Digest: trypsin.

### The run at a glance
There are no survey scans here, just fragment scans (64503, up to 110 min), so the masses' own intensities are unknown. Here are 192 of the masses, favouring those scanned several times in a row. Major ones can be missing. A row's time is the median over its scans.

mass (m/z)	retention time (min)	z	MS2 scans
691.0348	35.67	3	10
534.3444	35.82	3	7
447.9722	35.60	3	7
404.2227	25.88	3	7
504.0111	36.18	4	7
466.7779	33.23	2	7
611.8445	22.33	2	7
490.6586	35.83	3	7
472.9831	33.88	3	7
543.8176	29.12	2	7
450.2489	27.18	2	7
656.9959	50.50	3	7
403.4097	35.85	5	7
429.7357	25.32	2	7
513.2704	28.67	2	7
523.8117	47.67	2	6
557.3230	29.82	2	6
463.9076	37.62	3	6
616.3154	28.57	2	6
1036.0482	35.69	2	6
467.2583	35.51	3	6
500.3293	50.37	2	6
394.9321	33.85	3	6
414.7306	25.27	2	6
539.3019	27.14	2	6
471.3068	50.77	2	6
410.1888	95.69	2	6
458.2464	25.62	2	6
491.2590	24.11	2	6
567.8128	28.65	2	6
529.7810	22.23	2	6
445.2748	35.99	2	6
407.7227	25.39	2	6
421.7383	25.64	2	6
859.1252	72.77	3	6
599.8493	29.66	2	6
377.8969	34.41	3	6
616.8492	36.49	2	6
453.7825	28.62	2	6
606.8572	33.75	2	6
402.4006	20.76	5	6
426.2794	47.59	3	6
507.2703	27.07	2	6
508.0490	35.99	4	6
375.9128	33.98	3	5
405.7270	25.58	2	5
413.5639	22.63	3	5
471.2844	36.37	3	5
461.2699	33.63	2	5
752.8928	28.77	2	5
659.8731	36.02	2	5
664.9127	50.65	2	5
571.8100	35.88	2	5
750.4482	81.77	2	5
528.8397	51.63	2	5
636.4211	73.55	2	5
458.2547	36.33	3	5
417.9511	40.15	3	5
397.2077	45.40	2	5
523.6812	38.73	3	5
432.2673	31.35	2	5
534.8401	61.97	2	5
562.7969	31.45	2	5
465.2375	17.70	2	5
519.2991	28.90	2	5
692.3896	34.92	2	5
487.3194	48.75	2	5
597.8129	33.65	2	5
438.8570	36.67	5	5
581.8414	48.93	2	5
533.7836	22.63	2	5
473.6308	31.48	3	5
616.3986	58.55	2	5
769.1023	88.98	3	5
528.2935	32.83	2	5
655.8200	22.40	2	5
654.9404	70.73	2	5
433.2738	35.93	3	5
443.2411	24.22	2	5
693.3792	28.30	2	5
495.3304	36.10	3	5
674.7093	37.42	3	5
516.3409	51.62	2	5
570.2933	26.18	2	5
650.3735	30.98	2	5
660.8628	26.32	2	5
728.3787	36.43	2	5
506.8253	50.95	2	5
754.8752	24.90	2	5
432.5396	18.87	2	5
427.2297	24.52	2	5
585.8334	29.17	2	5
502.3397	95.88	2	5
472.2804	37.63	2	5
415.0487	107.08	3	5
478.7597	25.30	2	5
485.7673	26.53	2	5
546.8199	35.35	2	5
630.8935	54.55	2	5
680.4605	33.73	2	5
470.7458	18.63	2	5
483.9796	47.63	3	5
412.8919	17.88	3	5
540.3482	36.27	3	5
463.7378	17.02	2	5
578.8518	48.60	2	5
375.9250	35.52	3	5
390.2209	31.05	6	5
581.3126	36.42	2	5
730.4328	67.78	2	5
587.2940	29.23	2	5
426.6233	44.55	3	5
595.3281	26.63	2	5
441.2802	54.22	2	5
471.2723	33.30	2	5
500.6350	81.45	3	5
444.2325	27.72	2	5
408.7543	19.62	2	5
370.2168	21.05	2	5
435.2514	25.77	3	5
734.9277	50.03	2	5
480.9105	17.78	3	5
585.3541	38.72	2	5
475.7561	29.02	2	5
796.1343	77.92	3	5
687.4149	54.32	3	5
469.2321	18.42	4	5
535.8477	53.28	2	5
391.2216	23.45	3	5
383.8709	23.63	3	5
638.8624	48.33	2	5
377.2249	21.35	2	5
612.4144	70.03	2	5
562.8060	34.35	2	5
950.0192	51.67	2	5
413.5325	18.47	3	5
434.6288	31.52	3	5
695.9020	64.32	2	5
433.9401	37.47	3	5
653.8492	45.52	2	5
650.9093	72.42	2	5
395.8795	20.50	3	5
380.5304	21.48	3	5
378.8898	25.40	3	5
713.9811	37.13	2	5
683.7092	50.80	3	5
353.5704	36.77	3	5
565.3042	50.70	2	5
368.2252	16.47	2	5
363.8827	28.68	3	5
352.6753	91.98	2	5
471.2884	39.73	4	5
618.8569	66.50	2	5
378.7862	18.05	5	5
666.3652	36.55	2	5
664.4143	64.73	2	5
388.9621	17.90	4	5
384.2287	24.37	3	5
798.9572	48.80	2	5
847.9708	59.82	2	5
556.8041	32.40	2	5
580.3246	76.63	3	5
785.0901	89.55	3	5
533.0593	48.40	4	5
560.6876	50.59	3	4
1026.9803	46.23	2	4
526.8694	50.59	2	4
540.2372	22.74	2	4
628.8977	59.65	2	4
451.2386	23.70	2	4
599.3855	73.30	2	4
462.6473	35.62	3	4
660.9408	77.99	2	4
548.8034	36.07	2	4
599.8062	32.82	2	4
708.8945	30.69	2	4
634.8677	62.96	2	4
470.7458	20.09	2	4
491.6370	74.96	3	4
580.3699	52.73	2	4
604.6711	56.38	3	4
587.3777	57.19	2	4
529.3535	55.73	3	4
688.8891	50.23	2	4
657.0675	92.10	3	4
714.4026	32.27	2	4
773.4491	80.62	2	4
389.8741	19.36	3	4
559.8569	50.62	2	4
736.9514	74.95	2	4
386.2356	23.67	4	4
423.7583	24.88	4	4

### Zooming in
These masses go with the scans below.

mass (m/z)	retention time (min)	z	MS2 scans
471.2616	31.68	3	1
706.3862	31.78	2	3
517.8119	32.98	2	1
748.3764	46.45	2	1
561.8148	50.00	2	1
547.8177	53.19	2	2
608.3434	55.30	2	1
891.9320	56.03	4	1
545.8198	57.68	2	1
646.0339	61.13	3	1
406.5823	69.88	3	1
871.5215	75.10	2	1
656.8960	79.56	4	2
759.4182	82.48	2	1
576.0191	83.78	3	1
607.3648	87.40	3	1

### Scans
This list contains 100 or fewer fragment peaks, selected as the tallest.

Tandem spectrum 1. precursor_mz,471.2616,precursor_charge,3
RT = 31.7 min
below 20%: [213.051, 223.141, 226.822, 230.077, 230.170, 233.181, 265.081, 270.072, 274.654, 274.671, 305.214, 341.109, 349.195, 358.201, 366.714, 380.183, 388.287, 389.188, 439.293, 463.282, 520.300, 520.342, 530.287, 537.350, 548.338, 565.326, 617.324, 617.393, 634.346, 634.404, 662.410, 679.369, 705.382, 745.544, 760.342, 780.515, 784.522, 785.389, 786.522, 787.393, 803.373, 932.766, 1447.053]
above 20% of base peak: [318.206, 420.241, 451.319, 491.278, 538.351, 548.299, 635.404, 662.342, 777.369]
Plausible peptides:
1. (+304.21)-DAGNDPSK(+304.21) (99%)
Ion assignments: [(230.08, "int ND"), (305.21, "whole tag"), (318.21, "y3++"), (366.71, "y4-H2O++"), (420.24, "b1"), (451.32, "y1"), (463.28, "a2"), (491.28, "b2"), (520.30, "a3"), (520.34, "y2-H2O"), (530.29, "b3-H2O"), (538.35, "y2"), (548.30, "b3"), (617.39, "y3-H2O"), (634.35, "a4"), (635.40, "y3"), (662.34, "b4"), (760.34, "b5-NH3"), (777.37, "b5")]

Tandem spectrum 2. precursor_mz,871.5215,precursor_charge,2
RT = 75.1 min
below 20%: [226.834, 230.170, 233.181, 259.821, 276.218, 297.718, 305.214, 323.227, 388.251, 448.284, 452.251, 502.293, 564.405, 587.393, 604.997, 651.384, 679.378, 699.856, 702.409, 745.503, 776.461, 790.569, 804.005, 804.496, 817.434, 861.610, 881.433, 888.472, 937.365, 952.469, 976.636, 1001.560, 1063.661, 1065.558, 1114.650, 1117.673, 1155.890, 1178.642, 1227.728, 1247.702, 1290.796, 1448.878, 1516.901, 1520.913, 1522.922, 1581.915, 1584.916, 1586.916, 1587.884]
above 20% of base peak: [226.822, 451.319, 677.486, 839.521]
Plausible peptides:
1. (+304.21)-M(+15.99)NLSDAILIK(+304.21) (99%)
Ion assignments: [(305.21, "whole tag"), (451.32, "y1"), (452.25, "b1"), (502.29, "b2-CH4SO"), (564.41, "y2"), (651.38, "a3"), (677.49, "y3"), (679.38, "b3"), (702.41, "b4-CH4SO"), (790.57, "y4"), (817.43, "b5-CH4SO"), (839.52, "parent-CH4SO++"), (861.61, "y5"), (881.43, "b5"), (888.47, "b6-CH4SO"), (952.47, "b6"), (976.64, "y6"), (1001.56, "b7-CH4SO"), (1063.66, "y7"), (1065.56, "b7"), (1178.64, "b8"), (1227.73, "b9-CH4SO"), (1290.80, "y9")]

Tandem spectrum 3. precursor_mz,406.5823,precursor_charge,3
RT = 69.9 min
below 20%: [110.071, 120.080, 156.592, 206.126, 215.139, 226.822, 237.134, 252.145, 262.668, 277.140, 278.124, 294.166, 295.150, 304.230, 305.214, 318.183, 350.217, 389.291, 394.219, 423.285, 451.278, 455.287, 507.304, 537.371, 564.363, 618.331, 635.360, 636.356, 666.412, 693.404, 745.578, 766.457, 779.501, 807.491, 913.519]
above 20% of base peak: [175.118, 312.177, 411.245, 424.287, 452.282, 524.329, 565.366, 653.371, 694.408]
Plausible peptides:
1. (+304.21)-FLELVHR (99%)
Ion assignments: [(110.07, "imm H"), (120.08, "imm F"), (156.59, "y2++"), (175.12, "y1"), (206.13, "y3++"), (237.13, "int VH"), (262.67, "y4++"), (294.17, "y2-H2O"), (295.15, "y2-NH3"), (305.21, "whole tag"), (312.18, "y2"), (318.18, "y5-H2O++"), (350.22, "int LVH"), (394.22, "y3-NH3"), (411.25, "y3"), (424.29, "a1"), (452.28, "b1"), (455.29, "int LELV"), (507.30, "y4-NH3"), (524.33, "y4"), (537.37, "a2"), (565.37, "b2"), (635.36, "y5-H2O"), (653.37, "y5"), (666.41, "a3"), (694.41, "b3"), (766.46, "y6"), (779.50, "a4"), (807.49, "b4")]

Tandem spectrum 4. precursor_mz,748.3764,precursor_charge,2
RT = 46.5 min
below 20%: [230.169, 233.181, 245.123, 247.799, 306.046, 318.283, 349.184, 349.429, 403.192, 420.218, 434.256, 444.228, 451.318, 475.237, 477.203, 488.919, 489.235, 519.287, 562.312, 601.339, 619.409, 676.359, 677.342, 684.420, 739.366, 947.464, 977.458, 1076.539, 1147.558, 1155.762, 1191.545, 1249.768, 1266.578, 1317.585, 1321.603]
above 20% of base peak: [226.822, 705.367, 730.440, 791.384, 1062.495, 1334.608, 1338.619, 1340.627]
Plausible peptides:
1. (+304.21)-EGANDWVASSR (99%)
Ion assignments: [(245.12, "y2-NH3"), (349.18, "y3"), (403.19, "y4-NH3"), (420.22, "y4"), (434.26, "b1"), (519.29, "y5"), (562.31, "b3"), (676.36, "b4"), (705.37, "y6"), (739.37, "parent-H2O++"), (791.38, "b5"), (977.46, "b6"), (1062.50, "y10"), (1076.54, "b7"), (1147.56, "b8")]

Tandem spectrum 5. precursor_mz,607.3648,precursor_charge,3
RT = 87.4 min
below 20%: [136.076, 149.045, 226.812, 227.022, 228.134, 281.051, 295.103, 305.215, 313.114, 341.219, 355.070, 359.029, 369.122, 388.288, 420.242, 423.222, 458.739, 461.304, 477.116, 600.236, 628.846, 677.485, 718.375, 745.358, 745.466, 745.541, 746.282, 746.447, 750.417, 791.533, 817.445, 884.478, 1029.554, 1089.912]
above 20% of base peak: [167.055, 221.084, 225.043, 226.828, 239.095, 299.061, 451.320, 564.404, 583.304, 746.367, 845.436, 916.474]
Plausible peptides:
1. (+304.21)-DYYVALNLLK(+304.21) (99%)
Ion assignments: [(136.08, "imm Y"), (228.13, "int LN"), (305.22, "whole tag"), (341.22, "int LNL"), (420.24, "b1"), (451.32, "y1"), (564.40, "y2"), (583.30, "b2"), (677.49, "y3"), (718.38, "a3"), (746.37, "b3"), (791.53, "y4"), (817.45, "a4"), (845.44, "b4"), (916.47, "b5"), (1029.55, "b6")]

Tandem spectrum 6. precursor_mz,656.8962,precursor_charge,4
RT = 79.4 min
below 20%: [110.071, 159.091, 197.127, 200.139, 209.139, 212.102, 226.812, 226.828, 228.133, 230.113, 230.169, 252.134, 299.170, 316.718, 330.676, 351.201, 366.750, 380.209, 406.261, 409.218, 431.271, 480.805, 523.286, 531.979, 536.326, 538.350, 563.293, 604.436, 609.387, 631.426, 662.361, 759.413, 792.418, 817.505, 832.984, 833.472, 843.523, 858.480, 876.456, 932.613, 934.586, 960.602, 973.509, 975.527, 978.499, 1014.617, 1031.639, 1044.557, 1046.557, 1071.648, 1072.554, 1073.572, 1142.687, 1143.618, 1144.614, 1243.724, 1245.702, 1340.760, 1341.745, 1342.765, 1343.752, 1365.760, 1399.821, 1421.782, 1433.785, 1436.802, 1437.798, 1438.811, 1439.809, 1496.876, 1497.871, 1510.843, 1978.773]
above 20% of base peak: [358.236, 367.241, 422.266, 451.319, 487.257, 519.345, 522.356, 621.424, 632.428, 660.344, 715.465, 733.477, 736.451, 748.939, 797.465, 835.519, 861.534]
Plausible peptides:
1. (+304.21)-TLLTQVAPPGVTAHVVDVAK(+304.21) (99%)
Ion assignments: [(110.07, "imm H"), (200.14, "int QV-CO"), (212.10, "int TQ-H2O"), (228.13, "int QV"), (230.11, "int TQ"), (252.13, "int PPG"), (299.17, "int QVA"), (351.20, "int PPGV"), (406.26, "b1"), (409.22, "int VTAH"), (451.32, "y1"), (519.35, "b2"), (522.36, "y2"), (523.29, "int PPGVTA"), (531.98, "y13+++"), (536.33, "y7++"), (563.29, "int PGVTAH"), (604.44, "a3"), (621.42, "y3"), (632.43, "b3"), (715.47, "b4-H2O"), (733.48, "b4"), (736.45, "y4"), (748.94, "y12++"), (797.47, "y13++"), (817.51, "y5-H2O"), (832.98, "y14++"), (835.52, "y5"), (843.52, "b5-H2O"), (861.53, "b5"), (932.61, "a6"), (934.59, "y6"), (960.60, "b6"), (1014.62, "b7-NH3"), (1031.64, "b7"), (1071.65, "y7"), (1142.69, "y8"), (1243.72, "y9"), (1399.82, "y11"), (1496.88, "y12"), (1497.87, "y12 iso1")]

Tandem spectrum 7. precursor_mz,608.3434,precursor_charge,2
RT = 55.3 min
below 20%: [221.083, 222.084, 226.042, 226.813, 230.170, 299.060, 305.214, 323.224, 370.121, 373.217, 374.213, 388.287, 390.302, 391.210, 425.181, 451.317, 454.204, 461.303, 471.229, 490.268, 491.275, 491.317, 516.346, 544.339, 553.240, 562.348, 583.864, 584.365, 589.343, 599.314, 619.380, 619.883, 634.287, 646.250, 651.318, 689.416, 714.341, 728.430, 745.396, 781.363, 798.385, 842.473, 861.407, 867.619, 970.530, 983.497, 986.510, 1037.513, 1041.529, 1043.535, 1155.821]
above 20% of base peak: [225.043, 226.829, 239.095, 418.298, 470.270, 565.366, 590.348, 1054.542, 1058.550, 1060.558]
Plausible peptides:
1. (+304.21)-IFYNQAR (99%)
Ion assignments: [(305.21, "whole tag"), (374.21, "y3"), (390.30, "a1"), (418.30, "b1"), (471.23, "y4-NH3"), (565.37, "b2"), (634.29, "y5-NH3"), (651.32, "y5"), (728.43, "b3"), (781.36, "y6-NH3"), (798.39, "y6"), (842.47, "b4"), (970.53, "b5")]
Likely interfering peptide: (+304.21)-GEVVSSTFDEPPTR [z=3] - y3 373.22, y4 470.27, b2 491.28, b3 590.35, y5 599.31, b4 689.42, y6 714.34, y7 861.41

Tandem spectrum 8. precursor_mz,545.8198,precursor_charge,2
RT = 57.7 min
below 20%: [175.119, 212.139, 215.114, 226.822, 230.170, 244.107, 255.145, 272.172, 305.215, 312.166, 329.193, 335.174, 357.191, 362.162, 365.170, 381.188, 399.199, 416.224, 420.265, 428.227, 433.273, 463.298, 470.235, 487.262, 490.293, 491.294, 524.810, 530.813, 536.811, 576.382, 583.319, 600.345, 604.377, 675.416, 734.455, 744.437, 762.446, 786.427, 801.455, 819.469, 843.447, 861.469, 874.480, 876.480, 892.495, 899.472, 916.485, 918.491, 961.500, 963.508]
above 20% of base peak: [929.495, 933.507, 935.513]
Plausible peptides:
1. (+304.21)-WLASGPR (99%)
Ion assignments: [(175.12, "y1"), (255.15, "y2-NH3"), (272.17, "y2"), (305.22, "whole tag"), (312.17, "y3-NH3"), (329.19, "y3"), (399.20, "y4-NH3"), (416.22, "y4"), (463.30, "a1"), (470.24, "y5-NH3"), (487.26, "y5"), (491.29, "b1"), (536.81, "parent-H2O++"), (576.38, "a2"), (583.32, "y6-NH3"), (600.35, "y6"), (604.38, "b2"), (675.42, "b3"), (734.46, "a4"), (744.44, "b4-H2O"), (762.45, "b4"), (801.46, "b5-H2O"), (819.47, "b5")]

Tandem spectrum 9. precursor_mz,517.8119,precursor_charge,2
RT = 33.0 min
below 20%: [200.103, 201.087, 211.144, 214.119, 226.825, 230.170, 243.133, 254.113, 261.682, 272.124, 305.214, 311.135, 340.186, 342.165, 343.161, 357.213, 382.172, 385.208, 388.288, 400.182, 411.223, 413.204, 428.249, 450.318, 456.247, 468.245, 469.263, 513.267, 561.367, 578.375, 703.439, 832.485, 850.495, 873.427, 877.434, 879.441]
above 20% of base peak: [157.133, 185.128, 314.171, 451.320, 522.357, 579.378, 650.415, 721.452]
Plausible peptides:
1. ALEAAGAK(+304.21) (99%)
Ion assignments: [(157.13, "a2"), (185.13, "b2"), (200.10, "int AAG"), (201.09, "int EA"), (243.13, "int LE"), (254.11, "int EAA-H2O"), (272.12, "int EAA"), (305.21, "whole tag"), (314.17, "b3"), (357.21, "a4"), (385.21, "b4"), (428.25, "a5"), (451.32, "y1"), (456.25, "b5"), (513.27, "b6"), (522.36, "y2"), (561.37, "y3-H2O"), (579.38, "y3"), (650.42, "y4"), (721.45, "y5"), (832.49, "y6-H2O"), (850.50, "y6")]

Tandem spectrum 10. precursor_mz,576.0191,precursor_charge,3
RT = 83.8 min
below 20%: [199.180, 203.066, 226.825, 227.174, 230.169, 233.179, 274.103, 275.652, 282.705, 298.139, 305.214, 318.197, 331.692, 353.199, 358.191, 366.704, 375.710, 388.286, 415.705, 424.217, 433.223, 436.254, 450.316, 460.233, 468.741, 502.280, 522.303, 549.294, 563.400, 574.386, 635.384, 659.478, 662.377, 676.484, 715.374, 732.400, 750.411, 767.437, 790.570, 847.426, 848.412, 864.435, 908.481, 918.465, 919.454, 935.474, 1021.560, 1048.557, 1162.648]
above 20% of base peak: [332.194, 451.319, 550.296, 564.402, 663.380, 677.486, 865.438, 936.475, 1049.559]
Relative to scan 2, the neutral mass is about 15.99 Da lighter. Recurring here: scan 2's y1, y2, y3 and y4. Moved by the same mass: scan 2's b1 to 436.25, b3 to 663.38, b5 to 865.44, b6 to 936.48, b7 to 1049.56.
Plausible peptides:
1. (+304.21)-MNLSDAILIK(+304.21) (99%)
Ion assignments: [(199.18, "int IL-CO"), (203.07, "int SD"), (227.17, "int IL"), (274.10, "int SDA"), (282.71, "y2++"), (305.21, "whole tag"), (436.25, "b1"), (451.32, "y1"), (522.30, "a2"), (550.30, "b2"), (564.40, "y2"), (635.38, "a3"), (659.48, "y3-H2O"), (663.38, "b3"), (677.49, "y3"), (732.40, "b4-H2O"), (750.41, "b4"), (790.57, "y4"), (847.43, "b5-H2O"), (848.41, "b5-NH3"), (865.44, "b5"), (908.48, "a6"), (918.47, "b6-H2O"), (919.45, "b6-NH3"), (936.48, "b6"), (1021.56, "a7"), (1049.56, "b7"), (1162.65, "b8")]

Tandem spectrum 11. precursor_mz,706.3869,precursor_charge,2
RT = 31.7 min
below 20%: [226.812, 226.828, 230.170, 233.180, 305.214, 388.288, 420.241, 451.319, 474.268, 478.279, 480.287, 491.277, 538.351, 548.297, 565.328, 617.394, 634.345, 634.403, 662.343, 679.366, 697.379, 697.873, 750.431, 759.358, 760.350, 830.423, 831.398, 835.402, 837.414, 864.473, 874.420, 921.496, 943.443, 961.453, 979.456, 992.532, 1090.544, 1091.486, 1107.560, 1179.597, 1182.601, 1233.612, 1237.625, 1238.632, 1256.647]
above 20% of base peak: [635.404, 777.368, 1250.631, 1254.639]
The same neutral mass as scan 1, in a different charge state and at about the same time. Shared peaks include that scan's b1, b2, b3, b4, b5, y1, y2 and y3.
Plausible peptides:
1. (+304.21)-DAGNDPSK(+304.21) (99%)
Ion assignments: [(305.21, "whole tag"), (420.24, "b1"), (451.32, "y1"), (491.28, "b2"), (538.35, "y2"), (548.30, "b3"), (617.39, "y3-H2O"), (634.35, "a4"), (635.40, "y3"), (662.34, "b4"), (697.38, "parent-H2O++"), (697.87, "parent-NH3++"), (750.43, "y4"), (759.36, "b5-H2O"), (777.37, "b5"), (864.47, "y5"), (874.42, "b6"), (921.50, "y6"), (943.44, "b7-H2O"), (961.45, "b7"), (992.53, "y7")]

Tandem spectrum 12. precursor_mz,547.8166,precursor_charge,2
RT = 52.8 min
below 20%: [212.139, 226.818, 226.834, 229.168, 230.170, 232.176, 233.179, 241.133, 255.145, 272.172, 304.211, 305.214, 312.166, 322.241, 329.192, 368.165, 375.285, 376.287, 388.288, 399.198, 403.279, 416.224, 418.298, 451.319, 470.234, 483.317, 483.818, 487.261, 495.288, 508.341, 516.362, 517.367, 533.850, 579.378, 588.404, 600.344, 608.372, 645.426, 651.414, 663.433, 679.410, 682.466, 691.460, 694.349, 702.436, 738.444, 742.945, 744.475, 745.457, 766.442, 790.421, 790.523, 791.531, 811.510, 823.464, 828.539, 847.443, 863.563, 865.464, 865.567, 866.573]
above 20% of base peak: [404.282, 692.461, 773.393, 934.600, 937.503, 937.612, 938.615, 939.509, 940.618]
Plausible peptides:
1. (+304.21)-W(+3.99)LASGPR (40%)
Ion assignments: [(255.15, "y2-NH3"), (272.17, "y2"), (305.21, "whole tag"), (312.17, "y3-NH3"), (329.19, "y3"), (399.20, "y4-NH3"), (416.22, "y4"), (470.23, "y5-NH3"), (487.26, "y5"), (495.29, "b1"), (600.34, "y6"), (608.37, "b2"), (651.41, "a3"), (679.41, "b3"), (738.44, "a4"), (766.44, "b4"), (823.46, "b5")]

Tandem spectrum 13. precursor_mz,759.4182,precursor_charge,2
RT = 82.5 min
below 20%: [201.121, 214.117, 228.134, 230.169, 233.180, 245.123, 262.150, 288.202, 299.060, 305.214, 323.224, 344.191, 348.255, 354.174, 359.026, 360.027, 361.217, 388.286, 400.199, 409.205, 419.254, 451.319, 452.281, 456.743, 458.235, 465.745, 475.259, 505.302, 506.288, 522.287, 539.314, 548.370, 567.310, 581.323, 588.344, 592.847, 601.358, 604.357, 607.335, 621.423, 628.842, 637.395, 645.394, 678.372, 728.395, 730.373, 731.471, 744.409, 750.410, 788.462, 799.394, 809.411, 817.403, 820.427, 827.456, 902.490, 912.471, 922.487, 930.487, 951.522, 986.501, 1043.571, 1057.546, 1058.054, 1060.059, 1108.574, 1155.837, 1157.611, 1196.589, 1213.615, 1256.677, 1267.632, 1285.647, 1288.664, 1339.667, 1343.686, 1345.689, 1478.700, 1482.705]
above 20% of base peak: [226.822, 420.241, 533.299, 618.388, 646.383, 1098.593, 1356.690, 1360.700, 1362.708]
Plausible peptides:
1. (+304.21)-DFYSLLNVSR (99%)
Ion assignments: [(245.12, "y2-NH3"), (262.15, "y2"), (305.21, "whole tag"), (344.19, "y3-NH3"), (361.22, "y3"), (420.24, "b1"), (458.24, "y4-NH3"), (475.26, "y4"), (539.31, "a2"), (567.31, "b2"), (588.34, "y5"), (730.37, "b3"), (750.41, "parent-H2O++"), (788.46, "y7"), (799.39, "b4-H2O"), (817.40, "b4"), (902.49, "a5"), (912.47, "b5-H2O"), (930.49, "b5"), (951.52, "y8"), (1043.57, "b6"), (1098.59, "y9"), (1157.61, "b7"), (1256.68, "b8")]

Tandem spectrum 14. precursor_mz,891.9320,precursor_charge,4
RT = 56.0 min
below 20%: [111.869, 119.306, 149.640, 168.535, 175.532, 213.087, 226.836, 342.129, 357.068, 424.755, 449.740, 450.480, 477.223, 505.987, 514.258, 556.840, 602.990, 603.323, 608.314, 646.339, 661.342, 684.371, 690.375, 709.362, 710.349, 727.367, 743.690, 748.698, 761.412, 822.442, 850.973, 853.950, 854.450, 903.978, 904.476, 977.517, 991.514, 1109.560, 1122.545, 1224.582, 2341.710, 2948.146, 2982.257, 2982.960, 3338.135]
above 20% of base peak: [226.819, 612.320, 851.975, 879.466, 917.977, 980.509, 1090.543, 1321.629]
Plausible peptides:
1. (+304.21)-GAQEAHEAIRPAGNQFM(+15.99)DPDETGLTGTQFR (99%)
Ion assignments: [(213.09, "int DP"), (342.13, "int PDE"), (449.74, "b6++"), (514.26, "b7++"), (608.31, "y5"), (612.32, "b15+++"), (661.34, "b16+++"), (684.37, "b10++"), (690.38, "b4"), (709.36, "y6"), (710.35, "b17+++"), (748.70, "b18+++"), (761.41, "b5"), (822.44, "y7"), (853.95, "b14++"), (854.45, "b14++ iso1"), (879.47, "y8"), (917.98, "b15++"), (980.51, "y9"), (991.51, "b16++"), (1109.56, "y10"), (1122.55, "b18++"), (1224.58, "y11"), (1321.63, "y12")]

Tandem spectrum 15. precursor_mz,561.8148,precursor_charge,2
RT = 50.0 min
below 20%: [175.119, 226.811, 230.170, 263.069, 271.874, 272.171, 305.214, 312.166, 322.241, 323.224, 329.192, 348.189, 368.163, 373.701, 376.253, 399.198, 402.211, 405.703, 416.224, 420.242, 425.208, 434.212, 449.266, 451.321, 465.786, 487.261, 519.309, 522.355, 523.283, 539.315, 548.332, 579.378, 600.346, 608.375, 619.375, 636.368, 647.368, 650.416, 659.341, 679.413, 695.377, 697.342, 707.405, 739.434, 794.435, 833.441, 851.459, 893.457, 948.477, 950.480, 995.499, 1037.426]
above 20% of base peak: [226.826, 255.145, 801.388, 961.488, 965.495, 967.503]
Relative to scan 8, this peptide measures about 31.99 Da heavier. The peaks in common include that scan's y1, y2, y3, y4, y5 and y6. Shifted by that mass: scan 8's b1 to 523.28, b2 to 636.37, b3 to 707.41, b4 to 794.44, b5 to 851.46.
Plausible peptides:
1. (+304.21)-W(+31.99)LASGPR (90%)
Ion assignments: [(175.12, "y1"), (255.15, "y2-NH3"), (272.17, "y2"), (305.21, "whole tag"), (312.17, "y3-NH3"), (329.19, "y3"), (399.20, "y4-NH3"), (416.22, "y4"), (487.26, "y5"), (523.28, "b1"), (600.35, "y6"), (608.38, "a2"), (636.37, "b2"), (679.41, "a3"), (707.41, "b3"), (794.44, "b4"), (833.44, "b5-H2O"), (851.46, "b5")]

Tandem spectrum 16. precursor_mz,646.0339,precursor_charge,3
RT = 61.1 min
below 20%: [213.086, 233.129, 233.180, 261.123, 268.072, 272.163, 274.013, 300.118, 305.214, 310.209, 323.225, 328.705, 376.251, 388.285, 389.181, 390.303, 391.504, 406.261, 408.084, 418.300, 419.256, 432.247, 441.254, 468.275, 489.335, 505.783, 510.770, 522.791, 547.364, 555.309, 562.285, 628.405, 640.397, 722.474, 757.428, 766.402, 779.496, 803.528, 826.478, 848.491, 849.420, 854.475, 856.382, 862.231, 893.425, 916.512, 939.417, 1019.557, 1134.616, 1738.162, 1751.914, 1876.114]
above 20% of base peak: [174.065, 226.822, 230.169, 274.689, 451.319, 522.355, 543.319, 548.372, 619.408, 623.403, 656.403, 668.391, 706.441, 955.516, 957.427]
Plausible peptides:
1. (+304.21)-THIPYQWSPAK(+304.21) (99%)
Ion assignments: [(272.16, "b2++"), (305.21, "whole tag"), (310.21, "y3++"), (328.71, "b3++"), (389.18, "int PYQ"), (406.26, "b1"), (451.32, "y1"), (522.36, "y2"), (522.79, "b6++"), (543.32, "b2"), (619.41, "y3"), (628.41, "a3"), (656.40, "b3"), (706.44, "y4"), (916.51, "b5")]

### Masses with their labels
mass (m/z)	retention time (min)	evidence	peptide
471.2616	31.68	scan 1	(+304.21)-DAGNDPSK(+304.21)
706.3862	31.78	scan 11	(+304.21)-DAGNDPSK(+304.21)
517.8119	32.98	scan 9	ALEAAGAK(+304.21)
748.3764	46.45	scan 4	(+304.21)-EGANDWVASSR
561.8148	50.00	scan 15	(+304.21)-W(+31.99)LASGPR
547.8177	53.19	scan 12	(+304.21)-W(+3.99)LASGPR (only a guess)
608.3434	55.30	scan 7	(+304.21)-IFYNQAR
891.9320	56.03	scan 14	(+304.21)-GAQEAHEAIRPAGNQFM(+15.99)DPDETGLTGTQFR
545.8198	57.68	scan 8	(+304.21)-WLASGPR
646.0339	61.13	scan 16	(+304.21)-THIPYQWSPAK(+304.21)
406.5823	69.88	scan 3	(+304.21)-FLELVHR
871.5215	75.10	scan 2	(+304.21)-M(+15.99)NLSDAILIK(+304.21)
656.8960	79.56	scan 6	(+304.21)-TLLTQVAPPGVTAHVVDVAK(+304.21)
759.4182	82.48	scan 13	(+304.21)-DFYSLLNVSR
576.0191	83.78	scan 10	(+304.21)-MNLSDAILIK(+304.21)
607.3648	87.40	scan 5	(+304.21)-DYYVALNLLK(+304.21)